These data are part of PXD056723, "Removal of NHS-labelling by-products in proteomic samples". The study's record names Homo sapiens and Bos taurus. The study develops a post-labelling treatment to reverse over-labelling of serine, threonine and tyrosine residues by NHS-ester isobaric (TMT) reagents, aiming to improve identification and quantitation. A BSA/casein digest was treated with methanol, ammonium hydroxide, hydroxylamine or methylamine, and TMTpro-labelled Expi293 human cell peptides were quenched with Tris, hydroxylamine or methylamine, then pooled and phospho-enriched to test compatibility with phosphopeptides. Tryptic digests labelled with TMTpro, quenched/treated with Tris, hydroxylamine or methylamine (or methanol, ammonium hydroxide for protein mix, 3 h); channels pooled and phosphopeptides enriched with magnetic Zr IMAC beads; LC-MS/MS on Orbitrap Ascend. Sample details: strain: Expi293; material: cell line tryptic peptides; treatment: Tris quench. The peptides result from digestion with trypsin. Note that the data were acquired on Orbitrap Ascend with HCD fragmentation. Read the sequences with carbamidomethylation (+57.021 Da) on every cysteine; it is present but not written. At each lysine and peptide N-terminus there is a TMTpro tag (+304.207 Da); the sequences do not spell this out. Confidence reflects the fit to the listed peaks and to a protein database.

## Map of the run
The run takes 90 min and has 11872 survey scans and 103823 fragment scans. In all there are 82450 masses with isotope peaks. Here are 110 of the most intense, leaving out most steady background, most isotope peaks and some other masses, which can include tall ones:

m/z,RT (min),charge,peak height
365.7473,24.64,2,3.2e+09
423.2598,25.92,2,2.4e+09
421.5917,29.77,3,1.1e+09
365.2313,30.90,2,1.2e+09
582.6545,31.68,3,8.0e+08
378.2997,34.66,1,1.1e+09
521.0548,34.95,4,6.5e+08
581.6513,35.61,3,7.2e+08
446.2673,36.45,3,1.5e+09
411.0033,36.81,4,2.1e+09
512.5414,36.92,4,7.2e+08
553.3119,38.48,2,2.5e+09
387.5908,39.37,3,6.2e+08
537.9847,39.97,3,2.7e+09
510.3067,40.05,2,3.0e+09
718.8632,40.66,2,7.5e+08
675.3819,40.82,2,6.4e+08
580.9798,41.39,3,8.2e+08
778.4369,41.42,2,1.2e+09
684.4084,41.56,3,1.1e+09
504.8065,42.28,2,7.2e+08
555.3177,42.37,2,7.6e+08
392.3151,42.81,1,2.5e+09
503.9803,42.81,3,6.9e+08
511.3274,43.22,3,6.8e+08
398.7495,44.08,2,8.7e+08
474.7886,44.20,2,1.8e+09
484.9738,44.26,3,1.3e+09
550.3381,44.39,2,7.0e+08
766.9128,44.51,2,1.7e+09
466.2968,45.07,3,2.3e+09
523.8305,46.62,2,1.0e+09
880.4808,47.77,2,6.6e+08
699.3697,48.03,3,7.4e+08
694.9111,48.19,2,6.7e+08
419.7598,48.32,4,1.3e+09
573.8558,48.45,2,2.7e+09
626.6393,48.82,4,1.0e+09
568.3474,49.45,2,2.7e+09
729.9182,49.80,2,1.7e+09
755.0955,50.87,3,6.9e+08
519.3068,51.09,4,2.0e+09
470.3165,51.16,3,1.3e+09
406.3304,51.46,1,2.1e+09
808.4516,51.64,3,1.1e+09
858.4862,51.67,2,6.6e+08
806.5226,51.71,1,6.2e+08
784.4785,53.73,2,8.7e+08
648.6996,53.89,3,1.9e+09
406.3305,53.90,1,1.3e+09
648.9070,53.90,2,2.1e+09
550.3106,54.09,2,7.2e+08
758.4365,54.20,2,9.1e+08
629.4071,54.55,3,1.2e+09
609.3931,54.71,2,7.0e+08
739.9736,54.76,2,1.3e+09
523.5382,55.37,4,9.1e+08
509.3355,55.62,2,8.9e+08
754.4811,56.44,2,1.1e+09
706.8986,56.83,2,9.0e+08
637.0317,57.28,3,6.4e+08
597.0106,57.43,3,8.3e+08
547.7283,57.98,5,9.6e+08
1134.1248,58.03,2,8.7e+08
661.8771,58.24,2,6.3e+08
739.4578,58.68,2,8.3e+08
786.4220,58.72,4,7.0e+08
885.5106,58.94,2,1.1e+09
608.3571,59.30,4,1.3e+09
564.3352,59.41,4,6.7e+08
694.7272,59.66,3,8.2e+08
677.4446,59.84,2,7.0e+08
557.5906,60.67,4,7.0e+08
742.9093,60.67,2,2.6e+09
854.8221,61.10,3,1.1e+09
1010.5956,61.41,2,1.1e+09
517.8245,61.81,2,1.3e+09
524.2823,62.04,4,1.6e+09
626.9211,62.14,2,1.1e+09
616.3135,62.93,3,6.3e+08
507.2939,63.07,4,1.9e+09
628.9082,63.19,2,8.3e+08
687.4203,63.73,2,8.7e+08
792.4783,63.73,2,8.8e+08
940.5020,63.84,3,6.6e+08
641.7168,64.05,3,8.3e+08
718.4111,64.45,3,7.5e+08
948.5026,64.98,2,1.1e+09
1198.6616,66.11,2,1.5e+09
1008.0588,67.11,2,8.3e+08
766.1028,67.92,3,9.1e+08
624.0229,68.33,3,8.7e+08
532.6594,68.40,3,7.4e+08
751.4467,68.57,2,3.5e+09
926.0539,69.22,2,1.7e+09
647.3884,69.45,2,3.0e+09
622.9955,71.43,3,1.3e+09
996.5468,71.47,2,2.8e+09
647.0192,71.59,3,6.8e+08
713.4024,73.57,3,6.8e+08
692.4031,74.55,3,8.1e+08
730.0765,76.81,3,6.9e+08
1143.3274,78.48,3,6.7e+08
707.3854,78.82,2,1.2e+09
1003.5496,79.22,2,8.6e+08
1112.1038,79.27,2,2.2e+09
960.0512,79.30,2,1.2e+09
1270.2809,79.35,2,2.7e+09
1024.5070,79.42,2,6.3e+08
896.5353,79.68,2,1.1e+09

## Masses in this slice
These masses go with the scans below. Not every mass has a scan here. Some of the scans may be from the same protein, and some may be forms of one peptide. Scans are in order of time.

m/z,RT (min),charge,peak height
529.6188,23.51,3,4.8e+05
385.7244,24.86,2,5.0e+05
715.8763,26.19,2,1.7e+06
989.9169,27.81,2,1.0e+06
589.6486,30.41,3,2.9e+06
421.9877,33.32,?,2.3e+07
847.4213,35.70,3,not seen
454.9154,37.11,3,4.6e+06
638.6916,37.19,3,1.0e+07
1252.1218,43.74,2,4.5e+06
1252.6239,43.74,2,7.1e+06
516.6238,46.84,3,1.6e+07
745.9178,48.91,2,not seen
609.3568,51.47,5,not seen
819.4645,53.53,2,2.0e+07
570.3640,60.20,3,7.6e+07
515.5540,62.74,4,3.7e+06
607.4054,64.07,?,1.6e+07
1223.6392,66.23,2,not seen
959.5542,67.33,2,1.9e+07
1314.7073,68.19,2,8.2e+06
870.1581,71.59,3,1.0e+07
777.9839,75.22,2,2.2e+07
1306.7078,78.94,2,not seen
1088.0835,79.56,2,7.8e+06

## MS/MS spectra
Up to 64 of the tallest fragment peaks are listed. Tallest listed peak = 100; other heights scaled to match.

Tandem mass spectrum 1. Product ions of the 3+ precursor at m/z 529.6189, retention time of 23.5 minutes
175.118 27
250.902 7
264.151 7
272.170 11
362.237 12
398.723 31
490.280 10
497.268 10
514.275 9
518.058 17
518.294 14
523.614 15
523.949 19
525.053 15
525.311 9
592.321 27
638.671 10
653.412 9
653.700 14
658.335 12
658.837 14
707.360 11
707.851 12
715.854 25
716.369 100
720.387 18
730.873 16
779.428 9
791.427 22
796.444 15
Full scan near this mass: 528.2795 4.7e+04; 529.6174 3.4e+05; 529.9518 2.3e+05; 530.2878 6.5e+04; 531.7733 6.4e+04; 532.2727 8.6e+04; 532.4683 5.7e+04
Leading candidate: TGEQAPSSPPRR
Confidence in the match: 0.90
Next best: -
Protein: Receptor-type tyrosine-protein phosphatase F (PTPRF, P10586)
Peak assignments: 175.118 y1, 796.444 y7, 398.723 y7^2, 592.321 b3, 720.387 b4, 791.427 b5, 779.428 y7-NH3, 523.614 precursor-H2O^3, 523.949 precursor-NH3^3

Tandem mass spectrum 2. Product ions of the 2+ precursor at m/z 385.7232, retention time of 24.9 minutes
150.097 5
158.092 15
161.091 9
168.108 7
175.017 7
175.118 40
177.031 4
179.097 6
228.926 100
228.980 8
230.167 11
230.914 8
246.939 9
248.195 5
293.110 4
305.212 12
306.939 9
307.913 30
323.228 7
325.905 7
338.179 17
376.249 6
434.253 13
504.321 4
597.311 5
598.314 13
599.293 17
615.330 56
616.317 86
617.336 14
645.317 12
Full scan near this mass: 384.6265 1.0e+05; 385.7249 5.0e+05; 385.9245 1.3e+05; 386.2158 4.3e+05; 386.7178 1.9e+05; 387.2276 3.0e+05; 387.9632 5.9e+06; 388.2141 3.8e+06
Leading candidate: unknown

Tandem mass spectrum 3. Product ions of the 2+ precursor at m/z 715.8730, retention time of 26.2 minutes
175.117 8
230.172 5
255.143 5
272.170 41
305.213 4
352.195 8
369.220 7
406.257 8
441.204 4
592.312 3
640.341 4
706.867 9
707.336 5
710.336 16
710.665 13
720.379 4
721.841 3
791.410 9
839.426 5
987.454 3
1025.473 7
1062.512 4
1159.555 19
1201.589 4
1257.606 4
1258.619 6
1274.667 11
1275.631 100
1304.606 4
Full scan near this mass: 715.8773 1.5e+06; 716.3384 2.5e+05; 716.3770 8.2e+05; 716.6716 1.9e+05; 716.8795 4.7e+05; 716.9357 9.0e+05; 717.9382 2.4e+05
Relative to scan 1, this peptide measures about 156.10 Da lighter. Recurring here: scan 1's b3, b4, b5 and y1. Moved by the same mass: that scan's y7 to 640.341 (y6 here).
Leading candidate: TGEQAPSSPPR
Confidence in the match: 0.99
Next best: -
Protein: Receptor-type tyrosine-protein phosphatase F (PTPRF, P10586)
Peak assignments: 175.117 y1, 272.170 y2, 369.220 y3, 640.341 y6, 839.426 y8, 406.257 b1, 592.312 b3, 720.379 b4, 791.410 b5, 1062.512 b8, 255.143 y2-NH3, 352.195 y3-NH3, 706.867 precursor-H2O^2, 305.213 whole tag

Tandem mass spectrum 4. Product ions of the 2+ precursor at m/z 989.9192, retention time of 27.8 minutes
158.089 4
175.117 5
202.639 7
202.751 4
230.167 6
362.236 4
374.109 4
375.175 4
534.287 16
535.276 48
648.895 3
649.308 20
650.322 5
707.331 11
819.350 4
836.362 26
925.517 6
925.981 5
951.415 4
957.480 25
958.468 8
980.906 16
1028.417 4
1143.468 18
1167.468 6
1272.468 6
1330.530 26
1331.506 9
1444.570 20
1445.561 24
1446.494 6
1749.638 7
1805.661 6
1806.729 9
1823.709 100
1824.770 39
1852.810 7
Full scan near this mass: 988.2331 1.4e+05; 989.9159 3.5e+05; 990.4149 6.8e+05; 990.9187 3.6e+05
Leading candidate: GGDDYSEDEGDSSVSR
Confidence in the match: 0.99
Next best: -
Protein: HAUS augmin-like complex subunit 7 (HAUS7, Q99871)
Peak assignments: 175.117 y1, 535.276 y5, 650.322 y6, 707.331 y7, 836.362 y8, 951.415 y9, 1167.468 y11, 1330.530 y12, 1445.561 y13, 362.236 b1, 534.287 b3, 649.308 b4, 1143.468 b8, 1444.570 b11, 819.350 y8-NH3, 980.906 precursor-H2O^2

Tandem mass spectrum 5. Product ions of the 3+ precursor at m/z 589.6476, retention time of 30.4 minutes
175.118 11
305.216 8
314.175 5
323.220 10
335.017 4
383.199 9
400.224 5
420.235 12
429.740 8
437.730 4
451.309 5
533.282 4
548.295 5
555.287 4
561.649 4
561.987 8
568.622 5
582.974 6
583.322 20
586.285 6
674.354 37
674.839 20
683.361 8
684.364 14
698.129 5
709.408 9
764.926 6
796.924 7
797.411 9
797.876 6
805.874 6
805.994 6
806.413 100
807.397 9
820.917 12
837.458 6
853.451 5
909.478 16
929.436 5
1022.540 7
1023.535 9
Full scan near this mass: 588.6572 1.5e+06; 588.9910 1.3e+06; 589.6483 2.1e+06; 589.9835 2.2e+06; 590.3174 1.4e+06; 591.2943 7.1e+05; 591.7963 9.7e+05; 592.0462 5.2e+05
Leading candidate: DAGGPRPESPVPAGR
Confidence in the match: 0.90
Next best: -
Protein: Phosphatidylserine synthase 2 (PTDSS2, Q9BVG9)
Peak assignments: 175.118 y1, 400.224 y4, 909.478 y9, 533.282 y10^2, 674.354 y14^2, 420.235 b1, 548.295 b3, 429.740 b6^2, 684.364 b11^2, 796.924 b14^2, 383.199 y4-NH3

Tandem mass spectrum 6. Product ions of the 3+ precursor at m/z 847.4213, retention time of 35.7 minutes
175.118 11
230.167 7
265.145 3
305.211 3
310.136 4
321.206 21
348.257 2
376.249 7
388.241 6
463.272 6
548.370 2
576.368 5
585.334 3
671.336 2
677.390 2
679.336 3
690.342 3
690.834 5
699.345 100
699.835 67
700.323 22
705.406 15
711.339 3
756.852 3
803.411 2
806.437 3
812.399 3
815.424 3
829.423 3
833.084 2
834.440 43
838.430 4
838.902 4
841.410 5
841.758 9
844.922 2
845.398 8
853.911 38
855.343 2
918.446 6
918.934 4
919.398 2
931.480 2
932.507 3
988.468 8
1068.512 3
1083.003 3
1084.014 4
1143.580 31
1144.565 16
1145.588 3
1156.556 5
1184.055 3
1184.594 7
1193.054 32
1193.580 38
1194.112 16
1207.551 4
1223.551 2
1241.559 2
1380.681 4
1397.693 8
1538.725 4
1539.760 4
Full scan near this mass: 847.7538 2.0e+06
Leading candidate: ASLEEPPDGPSAGQATGPGEGRR
Confidence in the match: 0.90
Next best: -
Protein: Phosphatidylserine synthase 2 (PTDSS2, Q9BVG9)
Peak assignments: 175.118 y1, 388.241 y3, 829.423 y8, 1397.693 y15, 699.345 y15^2, 756.852 y16^2, 853.911 y18^2, 1083.003 y22^2, 376.249 b1, 576.368 b3, 705.406 b4, 834.440 b5, 1143.580 b8, 711.339 y7-NH3, 812.399 y8-NH3, 1068.512 y11-NH3, 690.342 y15-H2O^2, 690.834 y15-NH3^2, 845.398 y18-NH3^2, 348.257 a1, 548.370 a3, 841.410 precursor-H2O^3, 841.758 precursor-NH3^3, 310.136 int. PPD, 305.211 whole tag

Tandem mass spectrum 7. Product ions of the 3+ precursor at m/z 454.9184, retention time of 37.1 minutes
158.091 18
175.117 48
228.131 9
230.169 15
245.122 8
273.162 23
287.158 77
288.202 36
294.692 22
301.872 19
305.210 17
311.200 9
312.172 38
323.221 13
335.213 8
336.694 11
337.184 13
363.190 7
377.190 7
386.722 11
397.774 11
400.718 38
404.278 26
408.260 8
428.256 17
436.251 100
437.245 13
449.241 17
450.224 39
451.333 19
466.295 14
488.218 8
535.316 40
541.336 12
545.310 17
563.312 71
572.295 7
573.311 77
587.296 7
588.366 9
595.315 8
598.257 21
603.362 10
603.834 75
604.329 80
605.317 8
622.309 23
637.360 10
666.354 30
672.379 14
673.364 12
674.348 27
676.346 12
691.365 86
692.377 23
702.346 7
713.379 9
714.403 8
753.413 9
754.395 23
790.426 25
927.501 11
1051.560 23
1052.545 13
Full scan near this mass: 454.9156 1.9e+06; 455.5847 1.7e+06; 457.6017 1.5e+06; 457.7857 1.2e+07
Leading candidate: MHVQLSTSR
Confidence in the match: 0.99
Next best: -
Protein: RNA-binding protein 4 (RBM4, Q9BWF3) (or a close relative)
Peak assignments: 175.117 y1, 363.190 y3, 450.224 y4, 563.312 y5, 691.365 y6, 790.426 y7, 927.501 y8, 436.251 b1, 573.311 b2, 287.158 b2^2, 672.379 b3, 336.694 b3^2, 400.718 b4^2, 158.091 y1-NH3, 245.122 y2-NH3, 673.364 y6-H2O, 674.348 y6-NH3, 337.184 y6-H2O^2, 386.722 y7-H2O^2, 408.260 a1, 545.310 a2, 449.241 precursor-NH3^3, 228.131 int. VQ, 305.210 whole tag

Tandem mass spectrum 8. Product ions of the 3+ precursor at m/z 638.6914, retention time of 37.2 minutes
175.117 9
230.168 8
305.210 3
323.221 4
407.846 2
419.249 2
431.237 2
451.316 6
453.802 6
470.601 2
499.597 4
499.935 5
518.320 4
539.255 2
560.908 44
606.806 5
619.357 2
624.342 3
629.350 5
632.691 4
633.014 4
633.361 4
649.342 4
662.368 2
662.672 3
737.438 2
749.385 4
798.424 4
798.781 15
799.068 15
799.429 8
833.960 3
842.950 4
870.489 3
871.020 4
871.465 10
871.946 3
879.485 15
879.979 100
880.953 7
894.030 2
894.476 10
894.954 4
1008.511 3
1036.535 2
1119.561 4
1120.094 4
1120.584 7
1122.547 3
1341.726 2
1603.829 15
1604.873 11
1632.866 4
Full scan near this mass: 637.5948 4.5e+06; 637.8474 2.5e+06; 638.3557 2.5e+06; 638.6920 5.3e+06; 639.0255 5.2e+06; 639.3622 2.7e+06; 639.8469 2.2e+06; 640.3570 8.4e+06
Leading candidate: NTETEESLVKR
Confidence in the match: 0.90
Next best: -
Protein: Guanylate kinase (GUK1, Q16774)
Peak assignments: 175.117 y1, 453.802 y5^2, 518.320 y6^2, 633.361 y8^2, 419.249 b1, 649.342 b3, 870.489 b10^2, 632.691 precursor-H2O^3, 633.014 precursor-NH3^3, 305.210 whole tag

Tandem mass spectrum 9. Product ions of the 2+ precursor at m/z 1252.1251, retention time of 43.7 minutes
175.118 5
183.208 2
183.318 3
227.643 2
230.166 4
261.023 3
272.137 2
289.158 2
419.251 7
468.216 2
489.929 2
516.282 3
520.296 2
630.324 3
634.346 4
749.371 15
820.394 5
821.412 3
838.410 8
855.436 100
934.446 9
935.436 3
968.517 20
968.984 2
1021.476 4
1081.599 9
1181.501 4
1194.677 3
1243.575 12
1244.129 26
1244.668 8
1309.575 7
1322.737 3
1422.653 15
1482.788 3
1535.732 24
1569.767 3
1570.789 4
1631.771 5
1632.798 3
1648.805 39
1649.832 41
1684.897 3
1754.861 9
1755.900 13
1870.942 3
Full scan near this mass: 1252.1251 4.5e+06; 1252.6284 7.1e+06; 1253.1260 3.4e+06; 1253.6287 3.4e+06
Leading candidate: NTNDANSCQIIIPQNQVNR
Confidence in the match: 0.99
Next best: -
Protein: Rab GDP dissociation inhibitor beta (GDI2, P50395) (or a close relative)
Peak assignments: 175.118 y1, 289.158 y2, 516.282 y4, 630.324 y5, 855.436 y7, 968.517 y8, 1081.599 y9, 1194.677 y10, 1322.737 y11, 1482.788 y12, 1754.861 y15, 419.251 b1, 520.296 b2, 634.346 b3, 749.371 b4, 820.394 b5, 934.446 b6, 1021.476 b7, 1181.501 b8, 1309.575 b9, 1422.653 b10, 1535.732 b11, 1648.805 b12, 272.137 y2-NH3, 838.410 y7-NH3, 1631.771 b12-NH3, 468.216 int. PQNQ

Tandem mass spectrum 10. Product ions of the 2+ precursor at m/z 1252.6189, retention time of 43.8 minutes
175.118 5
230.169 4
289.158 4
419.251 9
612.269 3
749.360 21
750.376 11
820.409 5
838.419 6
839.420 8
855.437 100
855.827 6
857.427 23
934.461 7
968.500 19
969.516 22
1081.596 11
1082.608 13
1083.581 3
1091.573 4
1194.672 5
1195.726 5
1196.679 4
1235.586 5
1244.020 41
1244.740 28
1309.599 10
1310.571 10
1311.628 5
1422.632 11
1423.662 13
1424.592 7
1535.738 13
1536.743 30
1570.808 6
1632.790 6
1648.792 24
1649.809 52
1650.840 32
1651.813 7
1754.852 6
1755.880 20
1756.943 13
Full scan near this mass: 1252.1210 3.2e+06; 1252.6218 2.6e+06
Relative to scan 9, this peptide measures about 0.99 Da heavier. The peaks in common include scan 9's b4, b5, b6, y1, y2, y7, y9 and y10. Moved by the same mass: that scan's b9 to 1310.571, b10 to 1423.662, b11 to 1536.743, b12 to 1649.809, y15 to 1755.880.
Leading candidate: NTNDANSCQ(deam)IIIPQNQVNR
Confidence in the match: 0.95
Next best: -
Protein: Rab GDP dissociation inhibitor beta (GDI2, P50395) (or a close relative)
Peak assignments: 175.118 y1, 289.158 y2, 855.437 y7, 1081.596 y9, 1194.672 y10, 1570.808 y13, 1755.880 y15, 419.251 b1, 749.360 b4, 820.409 b5, 934.461 b6, 1310.571 b9, 1423.662 b10, 1536.743 b11, 1649.809 b12, 838.419 y7-NH3, 1632.790 b12-NH3, 1082.608 y9+i

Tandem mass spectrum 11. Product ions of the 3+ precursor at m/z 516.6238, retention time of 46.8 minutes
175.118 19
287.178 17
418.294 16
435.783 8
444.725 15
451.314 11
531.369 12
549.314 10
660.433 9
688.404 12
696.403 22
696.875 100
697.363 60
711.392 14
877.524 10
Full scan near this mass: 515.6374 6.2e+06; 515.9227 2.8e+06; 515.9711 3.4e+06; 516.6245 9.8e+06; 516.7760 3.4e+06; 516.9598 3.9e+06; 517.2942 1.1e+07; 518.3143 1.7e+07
Leading candidate: LLEGEEERLR
Confidence in the match: 0.80
Next best: -
Protein: Prelamin-A/C (LMNA, P02545), if the peptide is right
Peak assignments: 175.118 y1, 287.178 y4^2, 444.725 y7^2, 418.294 b1, 531.369 b2, 660.433 b3

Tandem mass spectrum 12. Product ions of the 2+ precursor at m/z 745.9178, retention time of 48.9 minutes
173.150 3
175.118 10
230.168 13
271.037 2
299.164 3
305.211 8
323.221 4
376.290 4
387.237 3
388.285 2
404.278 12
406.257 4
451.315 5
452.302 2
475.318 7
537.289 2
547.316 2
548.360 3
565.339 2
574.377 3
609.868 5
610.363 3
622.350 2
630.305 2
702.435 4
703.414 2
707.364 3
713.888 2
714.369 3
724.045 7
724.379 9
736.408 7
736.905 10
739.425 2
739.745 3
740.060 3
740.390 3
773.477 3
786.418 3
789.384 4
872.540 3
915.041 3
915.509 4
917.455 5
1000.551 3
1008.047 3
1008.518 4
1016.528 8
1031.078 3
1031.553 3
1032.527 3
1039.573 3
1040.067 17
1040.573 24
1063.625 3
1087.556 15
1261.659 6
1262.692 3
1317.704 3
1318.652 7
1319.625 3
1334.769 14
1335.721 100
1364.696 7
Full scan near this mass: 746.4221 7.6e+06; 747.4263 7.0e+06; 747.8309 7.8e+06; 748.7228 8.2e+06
Leading candidate: VAVQAVQAMNR
Confidence in the match: 0.99
Next best: -
Protein: Guanylate kinase (GUK1, Q16774)
Peak assignments: 175.118 y1, 789.384 y7, 917.455 y8, 1016.528 y9, 1087.556 y10, 404.278 b1, 475.318 b2, 574.377 b3, 702.435 b4, 773.477 b5, 872.540 b6, 376.290 a1, 736.905 precursor-H2O^2, 305.211 whole tag

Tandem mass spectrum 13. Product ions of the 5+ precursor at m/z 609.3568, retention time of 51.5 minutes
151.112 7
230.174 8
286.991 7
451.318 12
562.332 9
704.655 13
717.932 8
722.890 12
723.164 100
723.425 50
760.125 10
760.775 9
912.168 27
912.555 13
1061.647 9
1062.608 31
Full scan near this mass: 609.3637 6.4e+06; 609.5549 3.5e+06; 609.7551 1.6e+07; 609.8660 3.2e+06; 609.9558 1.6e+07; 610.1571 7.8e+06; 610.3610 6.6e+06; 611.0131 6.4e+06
Leading candidate: no peptide assigned

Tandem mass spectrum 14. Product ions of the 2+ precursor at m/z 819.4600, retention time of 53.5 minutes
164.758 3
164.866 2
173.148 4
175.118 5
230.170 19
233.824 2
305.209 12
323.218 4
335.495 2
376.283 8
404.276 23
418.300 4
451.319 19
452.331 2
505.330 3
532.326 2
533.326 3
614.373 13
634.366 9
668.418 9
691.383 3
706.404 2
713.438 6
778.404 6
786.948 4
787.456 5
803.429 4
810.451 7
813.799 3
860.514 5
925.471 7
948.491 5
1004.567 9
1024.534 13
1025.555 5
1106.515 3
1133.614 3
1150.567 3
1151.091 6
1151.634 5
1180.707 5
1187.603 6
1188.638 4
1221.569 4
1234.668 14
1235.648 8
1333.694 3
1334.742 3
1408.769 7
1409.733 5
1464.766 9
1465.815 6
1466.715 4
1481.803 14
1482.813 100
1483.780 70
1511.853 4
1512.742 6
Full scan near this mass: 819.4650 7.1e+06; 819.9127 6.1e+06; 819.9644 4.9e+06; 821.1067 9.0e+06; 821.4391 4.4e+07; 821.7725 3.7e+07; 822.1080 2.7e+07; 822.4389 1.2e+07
Leading candidate: VTEGSFVYK
Confidence in the match: 0.90
Next best: -
Protein: Rab GDP dissociation inhibitor beta (GDI2, P50395)
Peak assignments: 451.319 y1, 614.373 y2, 713.438 y3, 860.514 y4, 1004.567 y6, 1133.614 y7, 1234.668 y8, 404.276 b1, 505.330 b2, 634.366 b3, 691.383 b4, 925.471 b6, 1024.534 b7, 1187.603 b8, 376.283 a1, 810.451 precursor-H2O^2, 305.209 whole tag

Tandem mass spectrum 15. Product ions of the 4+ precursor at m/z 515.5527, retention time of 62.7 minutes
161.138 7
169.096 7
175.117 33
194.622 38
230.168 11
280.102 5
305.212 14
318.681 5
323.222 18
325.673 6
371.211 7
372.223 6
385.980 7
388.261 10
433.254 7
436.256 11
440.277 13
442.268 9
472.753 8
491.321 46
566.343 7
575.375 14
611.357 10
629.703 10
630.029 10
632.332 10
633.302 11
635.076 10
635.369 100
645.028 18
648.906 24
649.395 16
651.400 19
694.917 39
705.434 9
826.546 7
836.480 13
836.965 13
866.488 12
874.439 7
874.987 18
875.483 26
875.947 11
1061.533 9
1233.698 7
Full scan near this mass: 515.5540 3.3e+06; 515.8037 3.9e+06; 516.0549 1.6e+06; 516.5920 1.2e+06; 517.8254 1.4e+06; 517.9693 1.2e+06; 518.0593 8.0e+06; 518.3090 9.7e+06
Leading candidate: MLKPAFIFDGRR
Confidence in the match: 0.99
Next best: -
Protein: UDP-glucose 6-dehydrogenase (UGDH, O60701)
Peak assignments: 175.117 y1, 194.622 y3^2, 325.673 y5^2, 436.256 b1, 491.321 b3^2, 575.375 b5^2, 648.906 b6^2, 705.434 b7^2, 836.480 b9^2, 371.211 y3-NH3, 632.332 y5-H2O, 633.302 y5-NH3, 1061.533 y9-NH3, 305.212 whole tag

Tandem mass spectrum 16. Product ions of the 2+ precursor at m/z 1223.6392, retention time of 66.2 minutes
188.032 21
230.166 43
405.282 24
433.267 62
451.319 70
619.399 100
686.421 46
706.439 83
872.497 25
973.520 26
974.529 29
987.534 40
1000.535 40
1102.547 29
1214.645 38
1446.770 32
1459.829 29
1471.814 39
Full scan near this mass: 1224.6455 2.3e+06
Leading candidate: GAPGVSVDMNITYMSPAK
Confidence in the match: 0.90
Next best: -
Protein: Acyl-coenzyme A thioesterase 13 (ACOT13, Q9NPJ3)
Peak assignments: 451.319 y1, 619.399 y3, 706.439 y4, 1000.535 y6, 433.267 b2, 686.421 b5, 872.497 b7, 987.534 b8, 1446.770 b12, 405.282 a2, 1214.645 precursor-H2O^2

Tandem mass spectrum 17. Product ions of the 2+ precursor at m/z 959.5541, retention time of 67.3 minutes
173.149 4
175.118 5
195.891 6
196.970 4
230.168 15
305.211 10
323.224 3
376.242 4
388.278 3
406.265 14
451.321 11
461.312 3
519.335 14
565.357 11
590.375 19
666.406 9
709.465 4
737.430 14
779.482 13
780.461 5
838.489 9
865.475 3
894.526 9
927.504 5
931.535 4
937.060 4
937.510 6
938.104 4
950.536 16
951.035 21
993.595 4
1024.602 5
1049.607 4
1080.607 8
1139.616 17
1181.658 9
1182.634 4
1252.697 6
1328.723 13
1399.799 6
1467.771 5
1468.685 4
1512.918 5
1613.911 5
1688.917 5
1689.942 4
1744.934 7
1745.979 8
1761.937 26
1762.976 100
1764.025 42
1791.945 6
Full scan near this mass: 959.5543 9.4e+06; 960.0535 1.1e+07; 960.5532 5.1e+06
Leading candidate: TLAFTSVDLTNK
Confidence in the match: 0.99
Next best: -
Protein: Acyl-coenzyme A thioesterase 13 (ACOT13, Q9NPJ3)
Peak assignments: 451.321 y1, 565.357 y2, 666.406 y3, 779.482 y4, 894.526 y5, 993.595 y6, 1080.607 y7, 1181.658 y8, 1328.723 y9, 1399.799 y10, 406.265 b1, 519.335 b2, 590.375 b3, 838.489 b5, 1024.602 b7, 1139.616 b8, 1252.697 b9, 1467.771 b11, 950.536 precursor-H2O^2, 951.035 precursor-NH3^2, 305.211 whole tag

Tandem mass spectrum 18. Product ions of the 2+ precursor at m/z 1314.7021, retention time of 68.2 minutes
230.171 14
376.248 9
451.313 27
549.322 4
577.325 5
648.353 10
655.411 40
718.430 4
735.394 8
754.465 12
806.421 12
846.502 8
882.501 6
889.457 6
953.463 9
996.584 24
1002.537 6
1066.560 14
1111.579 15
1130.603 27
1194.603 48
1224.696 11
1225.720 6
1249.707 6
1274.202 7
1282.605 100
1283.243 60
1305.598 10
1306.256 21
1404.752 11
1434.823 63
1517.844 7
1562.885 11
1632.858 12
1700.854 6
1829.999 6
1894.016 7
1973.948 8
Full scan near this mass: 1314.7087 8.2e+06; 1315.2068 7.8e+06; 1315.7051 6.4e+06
Leading candidate: AGGSASAM(ox)LQPLLDNQVGFK
Confidence in the match: 0.99
Next best: -
Protein: Proteasome subunit beta type-1 (PSMB1, P20618)
Peak assignments: 451.313 y1, 655.411 y3, 754.465 y4, 996.584 y6, 1224.696 y8, 1434.823 y10, 1562.885 y11, 1894.016 y14, 376.248 b1, 577.325 b4, 648.353 b5, 735.394 b6, 806.421 b7, 953.463 b8, 1066.560 b9, 1194.603 b10, 1404.752 b12, 1517.844 b13, 1632.858 b14, 1130.603 b10-CH4SO

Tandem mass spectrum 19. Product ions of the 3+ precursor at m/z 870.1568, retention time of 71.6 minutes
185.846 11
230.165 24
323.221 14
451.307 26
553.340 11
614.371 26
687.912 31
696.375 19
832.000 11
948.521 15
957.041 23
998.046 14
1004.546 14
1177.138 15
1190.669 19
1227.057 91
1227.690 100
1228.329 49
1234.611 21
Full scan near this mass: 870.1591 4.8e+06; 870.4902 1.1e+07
Relative to scan 14, the neutral mass is about 970.54 Da heavier. Recurring here: that scan's y1, y2 and y6.
Leading candidate: YLDFKVTEGSFVYK
Confidence in the match: 0.90
Next best: -
Protein: Rab GDP dissociation inhibitor beta (GDI2, P50395)
Peak assignments: 451.307 y1, 614.371 y2, 1004.546 y6, 957.041 y11^2, 696.375 b3, 687.912 b6^2, 948.521 b11^2, 998.046 b12^2

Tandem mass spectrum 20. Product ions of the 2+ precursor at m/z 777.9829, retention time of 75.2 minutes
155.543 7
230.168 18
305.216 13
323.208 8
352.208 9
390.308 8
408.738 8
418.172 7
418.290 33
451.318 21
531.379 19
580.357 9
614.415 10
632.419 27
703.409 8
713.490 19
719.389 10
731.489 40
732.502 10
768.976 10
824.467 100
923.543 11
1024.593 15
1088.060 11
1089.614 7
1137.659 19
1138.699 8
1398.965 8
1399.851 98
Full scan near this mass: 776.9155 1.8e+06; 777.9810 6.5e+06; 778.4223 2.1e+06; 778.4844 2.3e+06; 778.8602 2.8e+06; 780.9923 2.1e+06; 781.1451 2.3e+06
Leading candidate: LLTVPFEK
Confidence in the match: 0.99
Next best: -
Protein: 6-phosphogluconolactonase (PGLS, O95336)
Peak assignments: 451.318 y1, 580.357 y2, 824.467 y4, 923.543 y5, 1024.593 y6, 1137.659 y7, 418.290 b1, 531.379 b2, 632.419 b3, 731.489 b4, 614.415 b3-H2O, 713.490 b4-H2O, 390.308 a1, 768.976 precursor-H2O^2

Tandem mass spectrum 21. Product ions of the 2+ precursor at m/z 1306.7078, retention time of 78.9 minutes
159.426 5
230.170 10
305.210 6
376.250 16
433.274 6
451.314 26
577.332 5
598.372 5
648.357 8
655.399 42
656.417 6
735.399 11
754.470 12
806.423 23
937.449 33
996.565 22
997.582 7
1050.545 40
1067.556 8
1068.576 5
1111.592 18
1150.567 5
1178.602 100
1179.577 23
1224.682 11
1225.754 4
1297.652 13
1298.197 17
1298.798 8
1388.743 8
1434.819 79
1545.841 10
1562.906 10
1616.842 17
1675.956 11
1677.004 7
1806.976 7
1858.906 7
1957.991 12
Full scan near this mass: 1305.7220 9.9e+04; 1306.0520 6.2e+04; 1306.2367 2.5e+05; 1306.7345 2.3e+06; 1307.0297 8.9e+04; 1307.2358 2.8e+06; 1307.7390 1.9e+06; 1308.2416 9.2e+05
Against scan 18, the neutral mass is about 15.99 Da lighter. Recurring here: that scan's b6, b7, y1, y3, y4, y6, y8 and y10. Shifted by that mass: scan 18's b10 to 1178.602, b12 to 1388.743, b14 to 1616.842.
Leading candidate: AGGSASAMLQPLLDNQVGFK
Confidence in the match: 0.99
Next best: -
Protein: Proteasome subunit beta type-1 (PSMB1, P20618)
Peak assignments: 451.314 y1, 598.372 y2, 655.399 y3, 754.470 y4, 996.565 y6, 1111.592 y7, 1224.682 y8, 1434.819 y10, 1675.956 y12, 1806.976 y13, 376.250 b1, 433.274 b2, 577.332 b4, 648.357 b5, 735.399 b6, 806.423 b7, 937.449 b8, 1050.545 b9, 1178.602 b10, 1388.743 b12, 1616.842 b14, 1957.991 b17, 1545.841 y11-NH3, 1298.197 precursor-NH3^2, 305.210 whole tag

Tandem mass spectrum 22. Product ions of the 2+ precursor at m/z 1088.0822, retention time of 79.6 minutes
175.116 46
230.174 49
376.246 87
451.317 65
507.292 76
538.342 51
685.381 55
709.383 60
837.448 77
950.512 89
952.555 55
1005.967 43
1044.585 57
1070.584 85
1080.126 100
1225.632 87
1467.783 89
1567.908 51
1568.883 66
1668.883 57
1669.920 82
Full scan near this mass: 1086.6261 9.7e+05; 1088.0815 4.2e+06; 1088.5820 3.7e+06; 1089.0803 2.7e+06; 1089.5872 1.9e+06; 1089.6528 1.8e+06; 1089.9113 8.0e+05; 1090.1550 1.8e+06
Leading candidate: AMTTGAIAAMLSTILYSR
Confidence in the match: 0.90
Next best: -
Protein: Proteasome subunit beta type-1 (PSMB1, P20618)
Peak assignments: 175.116 y1, 952.555 y8, 1225.632 y11, 1668.883 y16, 376.246 b1, 507.292 b2, 709.383 b4, 837.448 b6, 950.512 b7

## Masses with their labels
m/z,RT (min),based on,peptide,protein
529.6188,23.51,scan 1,TGEQAPSSPPRR,PTPRF
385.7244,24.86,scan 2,unlabelled,-
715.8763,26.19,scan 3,TGEQAPSSPPR,PTPRF
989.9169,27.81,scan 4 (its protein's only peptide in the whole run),GGDDYSEDEGDSSVSR,HAUS7 (rests on one peptide)
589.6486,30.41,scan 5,DAGGPRPESPVPAGR,PTDSS2
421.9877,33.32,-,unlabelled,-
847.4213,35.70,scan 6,ASLEEPPDGPSAGQATGPGEGRR,PTDSS2
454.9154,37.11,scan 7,MHVQLSTSR,RBM4 (or a close relative)
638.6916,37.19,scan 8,NTETEESLVKR,GUK1
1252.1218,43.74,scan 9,NTNDANSCQIIIPQNQVNR,GDI2 (or a close relative)
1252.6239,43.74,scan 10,NTNDANSCQ(deam)IIIPQNQVNR,GDI2 (or a close relative)
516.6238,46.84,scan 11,LLEGEEERLR (uncertain),"LMNA, if the peptide is right"
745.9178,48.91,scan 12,VAVQAVQAMNR,GUK1
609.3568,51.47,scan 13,unlabelled,-
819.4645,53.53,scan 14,VTEGSFVYK,GDI2
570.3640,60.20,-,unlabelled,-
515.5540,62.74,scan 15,MLKPAFIFDGRR,UGDH
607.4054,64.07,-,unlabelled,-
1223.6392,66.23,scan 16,GAPGVSVDMNITYMSPAK,ACOT13
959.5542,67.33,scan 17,TLAFTSVDLTNK,ACOT13
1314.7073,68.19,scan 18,AGGSASAM(ox)LQPLLDNQVGFK,PSMB1
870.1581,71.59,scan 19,YLDFKVTEGSFVYK,GDI2
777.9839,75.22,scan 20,LLTVPFEK,PGLS
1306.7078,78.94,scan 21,AGGSASAMLQPLLDNQVGFK,PSMB1
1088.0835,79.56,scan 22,AMTTGAIAAMLSTILYSR,PSMB1

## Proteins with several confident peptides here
- Scans 1 and 3: 2 peptides of Receptor-type tyrosine-protein phosphatase F (PTPRF, P10586). These scans cover residues 408-419 of its 1907 residues.
- Scans 5 and 6: 2 peptides of Phosphatidylserine synthase 2 (PTDSS2, Q9BVG9). These scans cover residues 8-45 of its 487 residues.
- Scans 8 and 12: 2 peptides of Guanylate kinase (GUK1, Q16774). These scans cover residues 86-96 and 138-148 of its 197 residues.
- Scans 9, 10, 14 and 19: 3 peptides of Rab GDP dissociation inhibitor beta (GDI2, P50395). These scans cover residues 99-112 and 310-328 of its 445 residues. 1 of the peptides could also come from a close relative.
- Scans 16 and 17: 2 peptides of Acyl-coenzyme A thioesterase 13 (ACOT13, Q9NPJ3). These scans cover residues 78-95 and 112-123 of its 140 residues.
- Scans 18, 21 and 22: 2 peptides of Proteasome subunit beta type-1 (PSMB1, P20618). These scans cover residues 110-127 and 165-184 of its 241 residues.